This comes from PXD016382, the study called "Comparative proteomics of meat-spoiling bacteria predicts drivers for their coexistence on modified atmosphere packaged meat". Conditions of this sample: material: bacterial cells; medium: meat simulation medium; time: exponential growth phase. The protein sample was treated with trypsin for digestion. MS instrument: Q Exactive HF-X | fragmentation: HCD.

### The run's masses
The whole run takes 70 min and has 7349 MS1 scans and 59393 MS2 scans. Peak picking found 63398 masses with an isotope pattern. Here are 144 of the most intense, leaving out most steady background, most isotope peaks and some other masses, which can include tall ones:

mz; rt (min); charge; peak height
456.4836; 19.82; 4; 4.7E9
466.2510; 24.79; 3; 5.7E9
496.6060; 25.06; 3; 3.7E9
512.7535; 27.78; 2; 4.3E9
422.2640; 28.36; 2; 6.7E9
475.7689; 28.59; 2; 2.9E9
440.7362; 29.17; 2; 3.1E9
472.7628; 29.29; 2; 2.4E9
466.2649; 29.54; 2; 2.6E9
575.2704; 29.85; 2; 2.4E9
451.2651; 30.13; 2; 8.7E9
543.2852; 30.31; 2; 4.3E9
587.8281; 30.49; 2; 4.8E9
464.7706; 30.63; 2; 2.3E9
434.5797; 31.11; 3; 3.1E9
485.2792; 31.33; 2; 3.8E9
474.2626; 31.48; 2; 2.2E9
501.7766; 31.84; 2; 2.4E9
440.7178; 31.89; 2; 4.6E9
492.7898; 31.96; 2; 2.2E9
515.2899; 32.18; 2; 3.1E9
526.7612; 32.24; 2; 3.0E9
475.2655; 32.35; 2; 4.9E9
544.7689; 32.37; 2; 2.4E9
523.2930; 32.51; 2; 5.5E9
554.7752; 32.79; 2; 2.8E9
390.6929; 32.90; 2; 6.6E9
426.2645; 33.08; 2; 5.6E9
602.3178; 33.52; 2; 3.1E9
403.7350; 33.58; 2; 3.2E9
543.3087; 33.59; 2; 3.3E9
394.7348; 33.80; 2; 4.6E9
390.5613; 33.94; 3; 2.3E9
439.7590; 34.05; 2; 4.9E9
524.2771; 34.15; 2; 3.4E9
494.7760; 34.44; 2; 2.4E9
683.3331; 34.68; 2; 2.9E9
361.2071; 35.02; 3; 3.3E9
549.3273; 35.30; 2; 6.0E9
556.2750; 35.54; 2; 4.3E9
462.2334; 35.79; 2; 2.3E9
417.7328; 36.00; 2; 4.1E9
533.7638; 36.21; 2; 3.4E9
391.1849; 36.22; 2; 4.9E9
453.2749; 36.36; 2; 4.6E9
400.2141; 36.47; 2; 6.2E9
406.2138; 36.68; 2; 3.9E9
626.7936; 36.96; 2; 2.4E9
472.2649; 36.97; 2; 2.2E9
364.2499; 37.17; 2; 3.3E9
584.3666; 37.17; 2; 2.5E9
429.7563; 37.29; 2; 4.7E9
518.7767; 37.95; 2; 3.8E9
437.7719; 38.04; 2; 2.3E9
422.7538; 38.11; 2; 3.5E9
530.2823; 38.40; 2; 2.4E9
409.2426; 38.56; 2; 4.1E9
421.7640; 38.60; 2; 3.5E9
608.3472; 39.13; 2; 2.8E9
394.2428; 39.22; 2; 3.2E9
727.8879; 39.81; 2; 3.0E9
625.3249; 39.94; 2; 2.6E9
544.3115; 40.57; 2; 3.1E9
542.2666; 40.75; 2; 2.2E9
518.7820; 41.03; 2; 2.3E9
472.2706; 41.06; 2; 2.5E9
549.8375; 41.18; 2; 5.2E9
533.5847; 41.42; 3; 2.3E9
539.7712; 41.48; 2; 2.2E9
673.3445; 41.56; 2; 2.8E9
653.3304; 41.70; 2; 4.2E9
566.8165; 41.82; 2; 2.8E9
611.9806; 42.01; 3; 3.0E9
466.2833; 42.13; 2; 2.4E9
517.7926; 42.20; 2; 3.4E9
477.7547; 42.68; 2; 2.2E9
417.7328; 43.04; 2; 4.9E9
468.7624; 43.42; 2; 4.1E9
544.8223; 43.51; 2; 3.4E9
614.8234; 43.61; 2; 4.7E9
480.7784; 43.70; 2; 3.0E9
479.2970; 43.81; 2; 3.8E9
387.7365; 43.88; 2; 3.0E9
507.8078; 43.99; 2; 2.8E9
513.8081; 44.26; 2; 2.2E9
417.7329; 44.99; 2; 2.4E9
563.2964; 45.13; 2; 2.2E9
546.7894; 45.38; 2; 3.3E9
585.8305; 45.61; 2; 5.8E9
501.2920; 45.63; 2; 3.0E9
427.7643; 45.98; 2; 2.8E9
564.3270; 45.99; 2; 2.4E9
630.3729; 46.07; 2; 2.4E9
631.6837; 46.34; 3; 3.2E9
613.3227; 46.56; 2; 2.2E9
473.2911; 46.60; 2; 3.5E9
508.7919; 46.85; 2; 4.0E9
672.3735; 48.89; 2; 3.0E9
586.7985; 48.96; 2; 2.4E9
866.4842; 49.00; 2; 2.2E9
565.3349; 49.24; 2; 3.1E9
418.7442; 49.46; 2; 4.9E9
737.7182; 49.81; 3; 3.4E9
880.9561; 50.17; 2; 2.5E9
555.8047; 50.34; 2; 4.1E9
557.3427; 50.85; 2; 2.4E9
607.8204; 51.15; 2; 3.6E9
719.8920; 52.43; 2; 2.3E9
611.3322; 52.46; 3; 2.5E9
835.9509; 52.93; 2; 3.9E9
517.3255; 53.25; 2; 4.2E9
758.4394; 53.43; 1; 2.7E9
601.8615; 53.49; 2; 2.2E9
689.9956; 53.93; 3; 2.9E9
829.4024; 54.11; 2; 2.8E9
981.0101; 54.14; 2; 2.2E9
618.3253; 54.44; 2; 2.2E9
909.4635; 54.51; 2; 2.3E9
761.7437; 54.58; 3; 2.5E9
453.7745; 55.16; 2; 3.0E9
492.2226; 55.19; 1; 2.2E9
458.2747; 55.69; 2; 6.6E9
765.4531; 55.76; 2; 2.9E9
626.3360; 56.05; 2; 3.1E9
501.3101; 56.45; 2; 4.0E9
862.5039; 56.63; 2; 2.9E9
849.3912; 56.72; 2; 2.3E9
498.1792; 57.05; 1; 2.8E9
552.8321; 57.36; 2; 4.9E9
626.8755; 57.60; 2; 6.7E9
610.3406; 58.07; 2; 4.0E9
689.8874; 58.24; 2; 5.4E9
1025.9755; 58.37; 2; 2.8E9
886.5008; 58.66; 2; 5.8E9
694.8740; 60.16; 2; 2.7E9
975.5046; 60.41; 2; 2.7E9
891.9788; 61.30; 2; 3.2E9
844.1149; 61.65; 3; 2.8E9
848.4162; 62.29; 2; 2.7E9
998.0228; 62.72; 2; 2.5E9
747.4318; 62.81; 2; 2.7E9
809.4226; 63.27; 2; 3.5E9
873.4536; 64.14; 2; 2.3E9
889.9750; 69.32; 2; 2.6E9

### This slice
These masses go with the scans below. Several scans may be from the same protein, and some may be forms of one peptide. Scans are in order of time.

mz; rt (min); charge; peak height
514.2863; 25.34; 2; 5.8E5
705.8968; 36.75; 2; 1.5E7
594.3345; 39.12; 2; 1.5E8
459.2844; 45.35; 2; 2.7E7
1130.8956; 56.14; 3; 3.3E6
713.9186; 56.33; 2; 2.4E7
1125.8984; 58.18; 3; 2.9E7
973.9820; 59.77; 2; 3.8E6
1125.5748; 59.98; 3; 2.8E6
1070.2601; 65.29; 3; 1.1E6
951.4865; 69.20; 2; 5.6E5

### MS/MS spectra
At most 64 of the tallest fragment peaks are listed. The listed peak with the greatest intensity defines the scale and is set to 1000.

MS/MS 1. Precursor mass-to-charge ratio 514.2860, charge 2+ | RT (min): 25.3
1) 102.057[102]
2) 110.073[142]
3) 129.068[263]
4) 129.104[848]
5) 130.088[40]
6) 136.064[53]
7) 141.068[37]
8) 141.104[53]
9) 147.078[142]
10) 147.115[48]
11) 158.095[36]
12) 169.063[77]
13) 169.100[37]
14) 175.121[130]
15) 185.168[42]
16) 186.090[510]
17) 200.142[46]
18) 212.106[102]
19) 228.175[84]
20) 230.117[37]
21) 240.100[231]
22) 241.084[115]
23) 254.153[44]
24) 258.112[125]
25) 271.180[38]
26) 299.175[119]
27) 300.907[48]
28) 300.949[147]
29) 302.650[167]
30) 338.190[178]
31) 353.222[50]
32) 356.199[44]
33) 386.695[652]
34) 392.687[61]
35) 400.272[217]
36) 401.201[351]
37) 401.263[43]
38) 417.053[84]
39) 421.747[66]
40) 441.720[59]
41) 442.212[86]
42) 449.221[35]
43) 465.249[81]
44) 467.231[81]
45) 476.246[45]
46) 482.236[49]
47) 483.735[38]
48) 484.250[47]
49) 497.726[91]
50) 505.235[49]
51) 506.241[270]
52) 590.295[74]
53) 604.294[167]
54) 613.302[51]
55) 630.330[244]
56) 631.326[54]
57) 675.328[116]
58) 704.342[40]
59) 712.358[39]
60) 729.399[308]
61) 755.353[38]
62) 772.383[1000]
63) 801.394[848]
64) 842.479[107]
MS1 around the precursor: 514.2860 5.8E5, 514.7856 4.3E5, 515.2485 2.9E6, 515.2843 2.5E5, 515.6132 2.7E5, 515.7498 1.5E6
Ion assignments: 175.121 [y1 +R] | 400.272 [y3 +PK] | 630.330 [y5 +DD] | 729.399 [y6 +V] | 842.479 [y7 +I] | 421.747 [y7^2+] | 186.090 [b2 +AN] | 299.175 [b3 +I] | 613.302 [y5-NH3] | 356.199 [y6-H2O^2+] | 169.063 [b2-NH3] | 158.095 [a2] | 271.180 [a3]
Leading candidate: ANIVDDPKR
Conf.: confident, 99%
Source protein: Putative 2-succinyl-6-hydroxy-2,4-cyclohexadiene-1-carboxylate synthase (menH, A0A9Q3XU69)

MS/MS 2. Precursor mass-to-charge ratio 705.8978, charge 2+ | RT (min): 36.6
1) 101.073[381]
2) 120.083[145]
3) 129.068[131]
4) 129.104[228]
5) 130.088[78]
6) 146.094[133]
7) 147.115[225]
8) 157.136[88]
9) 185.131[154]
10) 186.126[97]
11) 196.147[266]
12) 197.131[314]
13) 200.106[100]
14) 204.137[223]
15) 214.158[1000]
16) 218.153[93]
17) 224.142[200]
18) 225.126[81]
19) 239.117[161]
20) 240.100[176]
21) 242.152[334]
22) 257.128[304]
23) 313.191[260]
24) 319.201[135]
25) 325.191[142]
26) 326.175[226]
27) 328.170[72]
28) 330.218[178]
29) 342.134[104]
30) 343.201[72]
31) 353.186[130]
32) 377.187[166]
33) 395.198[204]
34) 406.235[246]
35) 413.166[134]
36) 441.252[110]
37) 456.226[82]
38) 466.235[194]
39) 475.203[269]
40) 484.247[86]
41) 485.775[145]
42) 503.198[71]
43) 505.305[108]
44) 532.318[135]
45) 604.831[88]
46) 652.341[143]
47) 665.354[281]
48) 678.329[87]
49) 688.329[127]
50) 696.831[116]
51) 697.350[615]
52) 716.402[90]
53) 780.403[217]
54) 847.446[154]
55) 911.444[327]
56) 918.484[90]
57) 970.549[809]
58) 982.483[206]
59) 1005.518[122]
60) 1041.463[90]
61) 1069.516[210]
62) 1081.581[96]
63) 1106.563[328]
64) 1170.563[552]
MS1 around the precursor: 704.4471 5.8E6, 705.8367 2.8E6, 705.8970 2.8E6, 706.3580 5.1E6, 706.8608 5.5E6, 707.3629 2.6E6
Ion assignments: 147.115 [y1 +K] | 532.318 [y5] | 970.549 [y9] | 485.775 [y9^2+] | 185.131 [b2 +LA] | 313.191 [b3 +Q] | 441.252 [b4 +Q] | 780.403 [b7 +PQN] | 129.104 [y1-H2O] | 130.088 [y1-NH3] | 1081.581 [y10-NH3] | 604.831 [y11-H2O^2+] | 157.136 [a2] | 101.073 [imm Q]
Leading candidate: LAQQPQNVANSLK
Conf.: confident, 99%
Source protein: Putative 2-succinyl-6-hydroxy-2,4-cyclohexadiene-1-carboxylate synthase (menH, A0A9Q3XU69)
Probably co-isolated: QITSAMQM(+15.99)VSTAK/2 at m/z 706.36, with 218.153 [y2] | 242.152 [b2] | 319.201 [y3] | 343.201 [b3] | 406.235 [y4] | 505.305 [y5] | 652.341 [y6] | 911.444 [y8] | 982.483 [y9] | 1069.516 [y10] | 1170.563 [y11]

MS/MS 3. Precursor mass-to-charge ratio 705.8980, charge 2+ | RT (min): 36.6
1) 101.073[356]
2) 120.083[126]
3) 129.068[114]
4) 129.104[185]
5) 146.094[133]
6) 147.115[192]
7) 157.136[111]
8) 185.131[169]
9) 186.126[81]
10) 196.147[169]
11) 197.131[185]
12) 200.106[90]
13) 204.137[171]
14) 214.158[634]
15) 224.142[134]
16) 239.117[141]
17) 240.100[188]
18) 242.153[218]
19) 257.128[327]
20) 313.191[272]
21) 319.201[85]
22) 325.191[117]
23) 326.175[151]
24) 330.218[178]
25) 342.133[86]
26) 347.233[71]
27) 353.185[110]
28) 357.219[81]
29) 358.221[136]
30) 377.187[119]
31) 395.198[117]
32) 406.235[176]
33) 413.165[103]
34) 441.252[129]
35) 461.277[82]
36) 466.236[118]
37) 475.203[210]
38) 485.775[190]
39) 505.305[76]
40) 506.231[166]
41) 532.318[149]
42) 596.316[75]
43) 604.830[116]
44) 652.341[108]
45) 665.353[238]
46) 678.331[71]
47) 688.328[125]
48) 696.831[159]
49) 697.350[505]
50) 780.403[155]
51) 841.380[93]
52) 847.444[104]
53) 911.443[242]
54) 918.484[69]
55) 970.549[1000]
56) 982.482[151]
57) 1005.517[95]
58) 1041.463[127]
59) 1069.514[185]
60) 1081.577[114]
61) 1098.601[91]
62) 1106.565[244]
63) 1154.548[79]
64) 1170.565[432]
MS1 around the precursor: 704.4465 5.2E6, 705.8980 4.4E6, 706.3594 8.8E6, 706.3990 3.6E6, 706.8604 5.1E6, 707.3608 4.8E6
Same precursor as scan 2 and at about the same time. Shared peaks include that scan's b2, b3, b4, b7, y1, y5, y9 and y9^2+.
Ion assignments: 147.115 [y1 +K] | 347.233 [y3 +SL] | 461.277 [y4 +N] | 532.318 [y5 +A] | 970.549 [y9] | 485.775 [y9^2+] | 1098.601 [y10 +Q] | 185.131 [b2 +LA] | 313.191 [b3 +Q] | 441.252 [b4 +Q] | 780.403 [b7 +PQN] | 129.104 [y1-H2O] | 1081.577 [y10-NH3] | 604.830 [y11-H2O^2+] | 157.136 [a2] | 101.073 [imm Q]
Leading candidate: LAQQPQNVANSLK
Conf.: confident, 99%
Source protein: Putative 2-succinyl-6-hydroxy-2,4-cyclohexadiene-1-carboxylate synthase (menH, A0A9Q3XU69)
Probably co-isolated: QITSAMQM(+15.99)VSTAK/2 at m/z 706.36, with 242.153 [b2] | 319.201 [y3] | 406.235 [y4] | 505.305 [y5] | 652.341 [y6] | 911.443 [y8] | 982.482 [y9] | 1069.514 [y10] | 1170.565 [y11]

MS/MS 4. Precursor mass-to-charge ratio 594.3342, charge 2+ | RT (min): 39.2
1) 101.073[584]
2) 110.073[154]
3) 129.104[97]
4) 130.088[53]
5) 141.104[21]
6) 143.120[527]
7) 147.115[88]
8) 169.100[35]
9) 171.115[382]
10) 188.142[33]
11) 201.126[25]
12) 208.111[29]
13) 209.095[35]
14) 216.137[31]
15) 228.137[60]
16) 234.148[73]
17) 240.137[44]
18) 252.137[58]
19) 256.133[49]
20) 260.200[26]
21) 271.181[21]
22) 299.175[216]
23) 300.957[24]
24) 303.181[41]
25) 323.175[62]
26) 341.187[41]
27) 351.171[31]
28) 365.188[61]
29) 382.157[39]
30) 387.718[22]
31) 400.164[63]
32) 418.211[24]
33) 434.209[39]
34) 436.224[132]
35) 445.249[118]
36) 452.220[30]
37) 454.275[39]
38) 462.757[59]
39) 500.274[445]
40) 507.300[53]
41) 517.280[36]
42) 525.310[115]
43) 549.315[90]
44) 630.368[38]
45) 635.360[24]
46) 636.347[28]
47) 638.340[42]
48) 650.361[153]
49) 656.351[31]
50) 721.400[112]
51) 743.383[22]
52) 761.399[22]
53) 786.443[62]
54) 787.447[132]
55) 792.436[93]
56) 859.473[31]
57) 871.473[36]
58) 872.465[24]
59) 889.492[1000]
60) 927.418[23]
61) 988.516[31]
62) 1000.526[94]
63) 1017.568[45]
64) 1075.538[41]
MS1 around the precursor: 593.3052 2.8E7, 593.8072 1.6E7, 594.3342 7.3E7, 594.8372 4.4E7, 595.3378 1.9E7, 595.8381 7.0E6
Ion assignments: 147.115 [y1 +K] | 234.148 [y2 +S] | 365.188 [y3 +M] | 436.224 [y4 +A] | 549.315 [y5 +L] | 650.361 [y6 +T] | 721.400 [y7 +A] | 792.436 [y8 +A] | 889.492 [y9 +P] | 445.249 [y9^2+] | 171.115 [b2 +AV] | 299.175 [b3 +Q] | 129.104 [y1-H2O] | 130.088 [y1-NH3] | 216.137 [y2-H2O] | 387.718 [y8-H2O^2+] | 871.473 [y9-H2O] | 872.465 [y9-NH3] | 1000.526 [y10-NH3] | 500.274 [y10-H2O^2+] | 143.120 [a2] | 271.181 [a3] | 141.104 [internal-PA-CO] | 169.100 [internal-PA] | 228.137 [internal-VQ] | 240.137 [internal-PAA] | 341.187 [internal-PAAT] | 454.275 [internal-PAATL] | 525.310 [internal-PAATLA] | 101.073 [imm Q]
Leading candidate: AVQPAATLAMSK
Conf.: confident, 99%
Source protein: Aminotransferase (KIJ12_08010, A0A9Q3SYW5)
Probably co-isolated: ISETQLVDGAR/2 at m/z 594.82, with 201.126 [b2] | 303.181 [y3] | 418.211 [y4] | 517.280 [y5] | 630.368 [y6] | 859.473 [y8] | 988.516 [y9]

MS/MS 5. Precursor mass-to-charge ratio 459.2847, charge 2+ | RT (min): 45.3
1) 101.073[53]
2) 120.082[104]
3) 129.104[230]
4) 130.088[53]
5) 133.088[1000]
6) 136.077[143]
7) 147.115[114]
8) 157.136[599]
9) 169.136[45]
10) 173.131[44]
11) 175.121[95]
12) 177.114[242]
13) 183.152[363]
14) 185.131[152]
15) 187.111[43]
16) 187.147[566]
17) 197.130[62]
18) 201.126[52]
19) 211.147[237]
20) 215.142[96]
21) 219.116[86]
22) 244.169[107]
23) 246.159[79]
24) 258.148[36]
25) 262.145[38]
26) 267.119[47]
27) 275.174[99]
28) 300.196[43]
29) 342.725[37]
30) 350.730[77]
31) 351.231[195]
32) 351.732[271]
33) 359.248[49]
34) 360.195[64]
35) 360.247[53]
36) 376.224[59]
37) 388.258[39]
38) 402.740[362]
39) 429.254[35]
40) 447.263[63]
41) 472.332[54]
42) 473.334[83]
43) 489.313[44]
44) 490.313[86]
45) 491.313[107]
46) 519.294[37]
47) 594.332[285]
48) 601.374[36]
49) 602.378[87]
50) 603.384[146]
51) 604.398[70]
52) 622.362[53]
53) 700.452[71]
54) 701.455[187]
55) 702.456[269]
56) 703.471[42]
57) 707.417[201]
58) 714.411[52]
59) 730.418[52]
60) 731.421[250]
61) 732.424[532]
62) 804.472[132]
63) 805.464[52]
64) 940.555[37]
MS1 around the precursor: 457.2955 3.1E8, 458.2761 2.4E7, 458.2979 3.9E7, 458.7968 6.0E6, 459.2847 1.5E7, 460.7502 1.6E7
Ion assignments: 147.115 [y1 +K] | 275.174 [y2 +Q] | 376.224 [y3 +T] | 447.263 [y4 +A] | 594.332 [y5 +F] | 707.417 [y6 +L] | 804.472 [y7 +P] | 402.740 [y7^2+] | 211.147 [b2 +LP] | 129.104 [y1-H2O] | 130.088 [y1-NH3] | 258.148 [y2-NH3] | 429.254 [y4-H2O] | 183.152 [a2] | 101.073 [imm Q] | 120.082 [imm F]
Leading candidate: LPLFATQK
Conf.: confident, 99%
Source protein: Putative 2-succinyl-6-hydroxy-2,4-cyclohexadiene-1-carboxylate synthase (menH, A0A9Q3XU69)

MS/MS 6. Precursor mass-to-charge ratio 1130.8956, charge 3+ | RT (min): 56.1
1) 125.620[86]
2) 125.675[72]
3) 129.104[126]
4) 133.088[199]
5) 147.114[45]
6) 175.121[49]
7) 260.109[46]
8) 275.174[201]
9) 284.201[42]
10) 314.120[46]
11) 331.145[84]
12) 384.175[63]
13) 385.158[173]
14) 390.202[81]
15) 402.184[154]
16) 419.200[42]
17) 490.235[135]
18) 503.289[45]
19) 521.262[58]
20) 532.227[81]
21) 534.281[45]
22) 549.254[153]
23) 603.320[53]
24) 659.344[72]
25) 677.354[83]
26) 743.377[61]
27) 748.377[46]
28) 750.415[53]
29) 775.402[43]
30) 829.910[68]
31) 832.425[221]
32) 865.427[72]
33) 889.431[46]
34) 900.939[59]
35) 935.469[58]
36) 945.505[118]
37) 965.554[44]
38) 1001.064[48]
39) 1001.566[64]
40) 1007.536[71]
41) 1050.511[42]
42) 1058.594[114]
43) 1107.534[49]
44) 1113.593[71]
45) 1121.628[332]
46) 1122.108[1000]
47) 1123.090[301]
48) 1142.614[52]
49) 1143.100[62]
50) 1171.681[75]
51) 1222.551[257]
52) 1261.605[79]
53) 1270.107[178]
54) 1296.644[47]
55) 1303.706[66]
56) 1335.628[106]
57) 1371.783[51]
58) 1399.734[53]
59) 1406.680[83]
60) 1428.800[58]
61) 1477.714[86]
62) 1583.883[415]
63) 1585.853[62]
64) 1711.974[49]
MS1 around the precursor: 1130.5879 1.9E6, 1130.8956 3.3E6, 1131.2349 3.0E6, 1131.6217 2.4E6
Ion assignments: 175.121 [y1 +R] | 1222.551 [y11] | 1335.628 [y12 +L] | 1406.680 [y13 +A] | 1477.714 [y14 +A] | 1296.644 [b12] | 748.377 [b14^2+ +AQ] | 829.910 [b15^2+ +Y] | 865.427 [b16^2+ +A] | 900.939 [b17^2+ +A]
Leading candidate: LLDHM(+15.99)TSNPTAVAQYAAIAALNGNQSSVETMR
Conf.: probable, 90%
Source protein: a variant or close relative of Aminotransferase (KIJ12_08010, A0A9Q3SYW5)
Probably co-isolated: QMAAFKPDTVILLGGGSALDAGK/2 at m/z 1130.62, with 147.114 [y1] | 260.109 [b2] | 275.174 [y3] | 331.145 [b3] | 390.202 [y4] | 402.184 [b4] | 503.289 [y5] | 549.254 [b5] | 677.354 [b6] | 775.402 [y9] | 832.425 [y10] | 889.431 [b8] | 945.505 [y11] | 1058.594 [y12] | 1171.681 [y13] | 1428.800 [b13] | 1583.883 [y17] | 1711.974 [y18]

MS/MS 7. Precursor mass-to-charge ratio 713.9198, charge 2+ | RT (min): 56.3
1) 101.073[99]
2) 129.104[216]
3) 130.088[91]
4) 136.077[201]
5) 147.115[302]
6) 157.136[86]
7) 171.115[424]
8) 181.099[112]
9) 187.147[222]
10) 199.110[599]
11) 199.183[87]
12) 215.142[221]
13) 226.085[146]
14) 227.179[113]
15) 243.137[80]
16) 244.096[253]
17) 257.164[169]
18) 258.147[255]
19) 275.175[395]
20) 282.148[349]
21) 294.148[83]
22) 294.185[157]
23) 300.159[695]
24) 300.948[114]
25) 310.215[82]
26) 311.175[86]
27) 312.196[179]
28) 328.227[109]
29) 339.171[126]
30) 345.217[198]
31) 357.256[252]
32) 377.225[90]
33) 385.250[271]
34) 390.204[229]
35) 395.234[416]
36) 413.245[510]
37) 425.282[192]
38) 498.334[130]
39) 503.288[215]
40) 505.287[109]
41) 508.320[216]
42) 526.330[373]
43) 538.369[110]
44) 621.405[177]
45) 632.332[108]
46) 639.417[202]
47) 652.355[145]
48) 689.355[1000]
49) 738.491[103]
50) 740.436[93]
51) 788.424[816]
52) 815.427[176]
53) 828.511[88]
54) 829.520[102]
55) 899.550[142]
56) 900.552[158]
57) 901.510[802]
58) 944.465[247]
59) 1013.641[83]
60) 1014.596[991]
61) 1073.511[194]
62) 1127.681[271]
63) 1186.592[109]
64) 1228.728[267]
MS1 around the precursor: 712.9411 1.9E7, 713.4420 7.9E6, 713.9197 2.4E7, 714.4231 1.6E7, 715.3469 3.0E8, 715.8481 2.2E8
Ion assignments: 147.115 [y1 +K] | 275.175 [y2 +Q] | 390.204 [y3 +D] | 503.288 [y4 +L] | 632.332 [y5 +E] | 689.355 [y6 +G] | 788.424 [y7 +V] | 901.510 [y8 +L] | 1014.596 [y9 +L] | 1127.681 [y10 +I] | 1228.728 [y11 +T] | 199.110 [b2 +TP] | 300.159 [b3 +T] | 413.245 [b4 +I] | 526.330 [b5 +L] | 639.417 [b6 +L] | 738.491 [b7 +V] | 129.104 [y1-H2O] | 130.088 [y1-NH3] | 257.164 [y2-H2O] | 258.147 [y2-NH3] | 181.099 [b2-H2O] | 282.148 [b3-H2O] | 395.234 [b4-H2O] | 508.320 [b5-H2O] | 621.405 [b6-H2O] | 171.115 [a2] | 385.250 [a4] | 498.334 [a5] | 187.147 [internal-TI-CO] | 199.183 [internal-IL-CO] | 215.142 [internal-TI] | 227.179 [internal-IL] | 243.137 [internal-EL] | 244.096 [internal-DQ] | 294.185 [internal-PTI-H2O] | 310.215 [internal-TIL-H2O] | 312.196 [internal-PTI] | 328.227 [internal-TIL] | 425.282 [internal-PTIL] | 538.369 [internal-PTILL] | 101.073 [imm Q]
Leading candidate: TPTILLVGELDQK
Conf.: confident, 99%
Source protein: Putative 2-succinyl-6-hydroxy-2,4-cyclohexadiene-1-carboxylate synthase (menH, A0A9Q3XU69)

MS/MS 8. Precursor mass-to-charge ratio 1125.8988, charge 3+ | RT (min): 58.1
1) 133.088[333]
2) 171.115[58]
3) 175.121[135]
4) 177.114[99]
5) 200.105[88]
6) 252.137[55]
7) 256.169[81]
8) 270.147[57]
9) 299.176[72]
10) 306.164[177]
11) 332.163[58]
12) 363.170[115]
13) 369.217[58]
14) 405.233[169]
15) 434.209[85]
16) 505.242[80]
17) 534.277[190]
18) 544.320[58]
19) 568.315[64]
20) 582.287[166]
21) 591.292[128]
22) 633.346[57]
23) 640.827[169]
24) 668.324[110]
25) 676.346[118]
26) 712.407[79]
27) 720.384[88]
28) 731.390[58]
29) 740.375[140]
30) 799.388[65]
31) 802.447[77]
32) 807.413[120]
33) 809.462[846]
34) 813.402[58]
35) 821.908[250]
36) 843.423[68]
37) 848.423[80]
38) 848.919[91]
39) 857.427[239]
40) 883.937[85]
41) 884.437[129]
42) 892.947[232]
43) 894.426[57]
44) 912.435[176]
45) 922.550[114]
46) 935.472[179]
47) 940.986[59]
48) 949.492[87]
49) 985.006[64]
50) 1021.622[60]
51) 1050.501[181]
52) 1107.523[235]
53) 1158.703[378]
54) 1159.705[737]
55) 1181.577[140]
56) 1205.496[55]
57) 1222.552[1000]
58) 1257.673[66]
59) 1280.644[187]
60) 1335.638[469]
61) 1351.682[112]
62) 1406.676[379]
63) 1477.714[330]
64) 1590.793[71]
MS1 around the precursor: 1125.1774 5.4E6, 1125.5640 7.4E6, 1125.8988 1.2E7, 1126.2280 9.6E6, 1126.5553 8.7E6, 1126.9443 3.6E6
Ion assignments: 175.121 [y1 +R] | 306.164 [y2 +M] | 1222.552 [y11] | 1335.638 [y12 +L] | 668.324 [y12^2+] | 1406.676 [y13 +A] | 1477.714 [y14 +A] | 912.435 [b8] | 505.242 [b9^2+ +P] | 1181.577 [b11 +TA] | 591.292 [b11^2+] | 1280.644 [b12 +V] | 640.827 [b12^2+] | 1351.682 [b13 +A] | 676.346 [b13^2+] | 740.375 [b14^2+ +Q] | 821.908 [b15^2+ +Y] | 857.427 [b16^2+ +A] | 892.947 [b17^2+ +A] | 949.492 [b18^2+ +I] | 985.006 [b19^2+ +A] | 894.426 [b8-H2O] | 582.287 [b11-H2O^2+] | 813.402 [b15-NH3^2+] | 848.423 [b16-H2O^2+] | 848.919 [b16-NH3^2+] | 883.937 [b17-H2O^2+] | 884.437 [b17-NH3^2+] | 171.115 [internal-AV] | 200.105 [internal-AQ] | 252.137 [internal-PTA-H2O] | 256.169 [internal-AAI] | 270.147 [internal-PTA] | 299.176 [internal-VAQ] | 363.170 [internal-AQY] | 369.217 [internal-PTAV] | 434.209 [internal-AQYA] | 568.315 [internal-PTAVAQ]
Leading candidate: LLDHMTSNPTAVAQYAAIAALNGNQSSVETMR at M+1
Conf.: probable, 90%
Source protein: a variant or close relative of Aminotransferase (KIJ12_08010, A0A9Q3SYW5)

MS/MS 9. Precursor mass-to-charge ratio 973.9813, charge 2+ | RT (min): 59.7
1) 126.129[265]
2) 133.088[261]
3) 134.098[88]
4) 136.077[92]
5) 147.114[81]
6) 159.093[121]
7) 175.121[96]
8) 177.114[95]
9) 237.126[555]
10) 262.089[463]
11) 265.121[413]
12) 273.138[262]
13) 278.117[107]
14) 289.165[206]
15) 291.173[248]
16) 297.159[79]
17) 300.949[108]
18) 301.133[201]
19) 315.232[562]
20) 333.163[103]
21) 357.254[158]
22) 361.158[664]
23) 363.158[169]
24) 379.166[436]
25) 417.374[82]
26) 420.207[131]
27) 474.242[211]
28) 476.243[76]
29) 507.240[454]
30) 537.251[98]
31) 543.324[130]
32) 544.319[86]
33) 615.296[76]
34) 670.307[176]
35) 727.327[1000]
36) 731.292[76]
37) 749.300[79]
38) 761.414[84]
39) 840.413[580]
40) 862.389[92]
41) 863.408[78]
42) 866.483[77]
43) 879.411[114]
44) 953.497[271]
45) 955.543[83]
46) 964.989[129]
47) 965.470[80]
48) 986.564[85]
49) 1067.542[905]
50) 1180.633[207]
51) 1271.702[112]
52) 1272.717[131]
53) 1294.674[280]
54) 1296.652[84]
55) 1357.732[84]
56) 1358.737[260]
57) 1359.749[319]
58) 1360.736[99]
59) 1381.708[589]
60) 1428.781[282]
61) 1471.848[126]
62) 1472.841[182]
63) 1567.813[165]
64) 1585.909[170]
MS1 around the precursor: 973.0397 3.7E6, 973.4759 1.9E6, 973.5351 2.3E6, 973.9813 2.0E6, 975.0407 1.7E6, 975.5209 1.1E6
Ion assignments: 175.121 [y1 +R] | 289.165 [y3 +GG] | 420.207 [y4 +M] | 507.240 [y5 +S] | 670.307 [y6 +Y] | 727.327 [y7 +G] | 840.413 [y8 +L] | 953.497 [y9 +L] | 1067.542 [y10 +N] | 1180.633 [y11 +I] | 1294.674 [y12 +N] | 1381.708 [y13 +S] | 265.121 [b2 +TY] | 379.166 [b3 +N] | 879.411 [b7] | 361.158 [b3-H2O] | 749.300 [b6-NH3] | 862.389 [b7-NH3] | 237.126 [a2] | 273.138 [internal-NW-CO] | 278.117 [internal-YN] | 301.133 [internal-NW] | 136.077 [imm Y] | 159.093 [imm W]
Leading candidate: TYNWSNINLLGYSMGGR at M+1
Conf.: confident, 99%
Source protein: Putative 2-succinyl-6-hydroxy-2,4-cyclohexadiene-1-carboxylate synthase (menH, A0A9Q3XU69)

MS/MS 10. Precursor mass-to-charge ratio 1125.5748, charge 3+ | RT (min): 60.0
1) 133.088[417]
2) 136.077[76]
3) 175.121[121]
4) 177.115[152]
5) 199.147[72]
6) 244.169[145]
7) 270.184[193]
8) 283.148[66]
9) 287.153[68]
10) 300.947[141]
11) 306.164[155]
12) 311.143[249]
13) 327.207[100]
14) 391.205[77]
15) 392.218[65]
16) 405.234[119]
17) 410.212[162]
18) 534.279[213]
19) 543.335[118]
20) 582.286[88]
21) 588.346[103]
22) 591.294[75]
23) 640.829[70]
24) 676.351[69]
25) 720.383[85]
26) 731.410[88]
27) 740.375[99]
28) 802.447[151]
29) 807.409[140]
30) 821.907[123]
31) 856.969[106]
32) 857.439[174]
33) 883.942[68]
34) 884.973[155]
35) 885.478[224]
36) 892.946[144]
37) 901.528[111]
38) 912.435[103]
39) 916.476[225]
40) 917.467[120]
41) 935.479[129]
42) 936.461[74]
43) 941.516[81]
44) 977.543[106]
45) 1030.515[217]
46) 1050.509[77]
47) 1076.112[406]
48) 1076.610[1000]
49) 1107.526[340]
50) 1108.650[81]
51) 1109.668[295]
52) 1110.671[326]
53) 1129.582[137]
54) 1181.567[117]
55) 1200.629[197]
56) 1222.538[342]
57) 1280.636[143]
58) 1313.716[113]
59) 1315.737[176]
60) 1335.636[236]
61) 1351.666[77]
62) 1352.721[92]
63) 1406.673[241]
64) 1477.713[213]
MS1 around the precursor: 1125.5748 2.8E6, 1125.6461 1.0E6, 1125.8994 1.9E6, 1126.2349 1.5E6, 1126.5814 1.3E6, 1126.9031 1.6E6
Ion assignments: 175.121 [y1 +R] | 306.164 [y2 +M] | 405.234 [y3 +V] | 534.279 [y4 +E] | 720.383 [y6 +SV] | 807.409 [y7 +S] | 935.479 [y8 +Q] | 1050.509 [y9 +D] | 1107.526 [y10 +G] | 912.435 [b8] | 1181.567 [b11 +PTA] | 591.294 [b11^2+] | 1280.636 [b12 +V] | 640.829 [b12^2+] | 676.351 [b13^2+ +A] | 740.375 [b14^2+ +Q] | 821.907 [b15^2+ +Y] | 892.946 [b17^2+ +AA] | 917.467 [y8-H2O] | 857.439 [y17-H2O^2+] | 582.286 [b11-H2O^2+] | 883.942 [b17-H2O^2+] | 327.207 [internal-AAIA] | 136.077 [imm Y]
Leading candidate: LLDHMTSNPTAVAQYAAIAALNGDQSSVEVMR at M+1
Conf.: probable, 90%
Source protein: Aminotransferase (KIJ12_08010, A0A9Q3SYW5)

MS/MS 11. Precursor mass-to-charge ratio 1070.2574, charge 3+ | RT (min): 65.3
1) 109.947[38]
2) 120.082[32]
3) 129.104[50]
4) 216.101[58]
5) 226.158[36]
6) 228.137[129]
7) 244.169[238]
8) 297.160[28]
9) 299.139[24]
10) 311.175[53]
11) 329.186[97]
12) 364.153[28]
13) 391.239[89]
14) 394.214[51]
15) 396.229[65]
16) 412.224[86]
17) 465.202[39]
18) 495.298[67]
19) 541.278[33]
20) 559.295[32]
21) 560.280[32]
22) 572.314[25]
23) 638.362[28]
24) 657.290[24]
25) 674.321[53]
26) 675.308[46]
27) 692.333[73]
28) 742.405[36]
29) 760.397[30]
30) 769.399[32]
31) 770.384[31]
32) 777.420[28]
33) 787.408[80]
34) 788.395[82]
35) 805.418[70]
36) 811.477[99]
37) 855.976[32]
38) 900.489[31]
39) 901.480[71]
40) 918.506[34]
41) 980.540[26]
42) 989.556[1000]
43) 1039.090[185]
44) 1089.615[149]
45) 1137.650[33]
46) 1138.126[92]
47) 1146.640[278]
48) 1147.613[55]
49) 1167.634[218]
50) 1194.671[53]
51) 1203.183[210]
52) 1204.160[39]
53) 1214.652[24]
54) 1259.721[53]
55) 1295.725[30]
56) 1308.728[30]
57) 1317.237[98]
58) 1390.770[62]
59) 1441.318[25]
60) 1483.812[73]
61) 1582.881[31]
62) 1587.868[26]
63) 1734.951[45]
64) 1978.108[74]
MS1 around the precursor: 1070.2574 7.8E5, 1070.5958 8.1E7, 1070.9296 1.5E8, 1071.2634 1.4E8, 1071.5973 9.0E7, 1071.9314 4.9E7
Ion assignments: 244.169 [y2 +PK] | 391.239 [y3 +F] | 1167.634 [y10] | 1295.725 [y11 +K] | 1483.812 [y13 +ST] | 742.405 [y13^2+] | 1582.881 [y14 +V] | 855.976 [y15^2+ +Q] | 1978.108 [y18 +PGL] | 989.556 [y18^2+] | 1039.090 [y19^2+ +V] | 1089.615 [y20^2+ +T] | 1146.640 [y21^2+ +N] | 1203.183 [y22^2+ +L] | 1259.721 [y23^2+ +L] | 228.137 [b2 +LN] | 329.186 [b3 +T] | 129.104 [y1-H2O] | 226.158 [y2-H2O] | 1138.126 [y21-NH3^2+] | 1194.671 [y22-NH3^2+] | 311.175 [b3-H2O] | 412.224 [b4-H2O] | 559.295 [b5-H2O] | 560.280 [b5-NH3] | 674.321 [b6-NH3] | 787.408 [b7-NH3] | 900.489 [b8-NH3] | 1214.652 [b11-NH3] | 216.101 [internal-NT] | 396.229 [internal-PGLQ] | 495.298 [internal-PGLQV] | 120.082 [imm F]
Leading candidate: LNTTFNLLNTVPGLQVSTKPQGAFYLFPK
Conf.: probable, 90%
Source protein: a variant or close relative of Aminotransferase (KIJ12_08010, A0A9Q3SYW5)

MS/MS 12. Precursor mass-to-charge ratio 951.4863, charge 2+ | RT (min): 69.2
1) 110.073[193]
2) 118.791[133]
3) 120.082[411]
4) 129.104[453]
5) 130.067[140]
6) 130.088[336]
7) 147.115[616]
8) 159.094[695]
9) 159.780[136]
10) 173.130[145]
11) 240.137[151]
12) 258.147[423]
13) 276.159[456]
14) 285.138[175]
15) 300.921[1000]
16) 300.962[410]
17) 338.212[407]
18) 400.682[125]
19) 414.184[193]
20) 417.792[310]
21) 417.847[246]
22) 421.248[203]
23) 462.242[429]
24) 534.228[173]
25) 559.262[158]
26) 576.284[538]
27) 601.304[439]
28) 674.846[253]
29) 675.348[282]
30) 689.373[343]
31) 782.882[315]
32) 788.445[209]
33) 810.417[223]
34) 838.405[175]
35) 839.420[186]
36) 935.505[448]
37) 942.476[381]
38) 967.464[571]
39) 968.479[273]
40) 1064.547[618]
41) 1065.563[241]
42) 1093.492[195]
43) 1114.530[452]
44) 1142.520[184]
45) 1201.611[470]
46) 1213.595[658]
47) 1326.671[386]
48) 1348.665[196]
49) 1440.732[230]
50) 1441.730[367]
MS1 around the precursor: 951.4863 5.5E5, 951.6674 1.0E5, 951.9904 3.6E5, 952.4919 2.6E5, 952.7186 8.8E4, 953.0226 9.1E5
Ion assignments: 147.115 [y1 +K] | 276.159 [y2 +E] | 462.242 [y3 +W] | 576.284 [y4 +N] | 689.373 [y5 +L] | 788.445 [y6 +V] | 935.505 [y7 +F] | 1064.547 [y8 +E] | 1201.611 [y9 +H] | 601.304 [y9^2+] | 1348.665 [y10 +F] | 674.846 [y10^2+] | 782.882 [y12^2+ +TD] | 839.420 [y13^2+ +L] | 338.212 [b3 +(-17.03)-QIL] | 838.405 [b7] | 967.464 [b8 +E] | 1114.530 [b9 +F] | 1213.595 [b10 +V] | 1326.671 [b11 +L] | 1440.732 [b12 +N] | 129.104 [y1-H2O] | 130.088 [y1-NH3] | 258.147 [y2-H2O] | 559.262 [y4-NH3] | 421.248 [b4-H2O] | 810.417 [a7] | 942.476 [parent-H2O^2+] | 285.138 [internal-FH] | 414.184 [internal-FHE] | 110.073 [imm H] | 120.082 [imm F] | 159.094 [imm W] | 675.348 [y10^2+ isotope] | 1441.730 [b12 isotope]
Leading candidate: (-17.03)-QILTDFHEFVLNWEK
Conf.: confident, 99%
Source protein: Putative 2-succinyl-6-hydroxy-2,4-cyclohexadiene-1-carboxylate synthase (menH, A0A9Q3XU69)

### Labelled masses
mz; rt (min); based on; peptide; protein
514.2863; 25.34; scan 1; ANIVDDPKR; menH
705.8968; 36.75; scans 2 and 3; LAQQPQNVANSLK; menH
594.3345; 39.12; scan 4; AVQPAATLAMSK; Aminotransferase (A0A9Q3SYW5)
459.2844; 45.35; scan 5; LPLFATQK; menH
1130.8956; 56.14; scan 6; LLDHM(+15.99)TSNPTAVAQYAAIAALNGNQSSVETMR; a variant or close relative of Aminotransferase (A0A9Q3SYW5)
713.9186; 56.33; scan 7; TPTILLVGELDQK; menH
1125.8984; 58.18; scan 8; LLDHMTSNPTAVAQYAAIAALNGNQSSVETMR at M+1; a variant or close relative of Aminotransferase (A0A9Q3SYW5)
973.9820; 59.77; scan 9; TYNWSNINLLGYSMGGR at M+1; menH
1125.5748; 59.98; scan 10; LLDHMTSNPTAVAQYAAIAALNGDQSSVEVMR at M+1; Aminotransferase (A0A9Q3SYW5)
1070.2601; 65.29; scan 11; LNTTFNLLNTVPGLQVSTKPQGAFYLFPK; a variant or close relative of Aminotransferase (A0A9Q3SYW5)
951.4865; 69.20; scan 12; (-17.03)-QILTDFHEFVLNWEK; menH

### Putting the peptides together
- Scans 1, 2, 3, 5, 7, 9 and 12: 6 peptides of Putative 2-succinyl-6-hydroxy-2,4-cyclohexadiene-1-carboxylate synthase (menH, A0A9Q3XU69). These scans cover residues 63-71, 87-103, 147-169, 184-196 and 215-227 of its 271 residues.
- Scans 4, 6, 8, 10 and 11: 4 peptides of Aminotransferase (KIJ12_08010, A0A9Q3SYW5) or of its close relatives.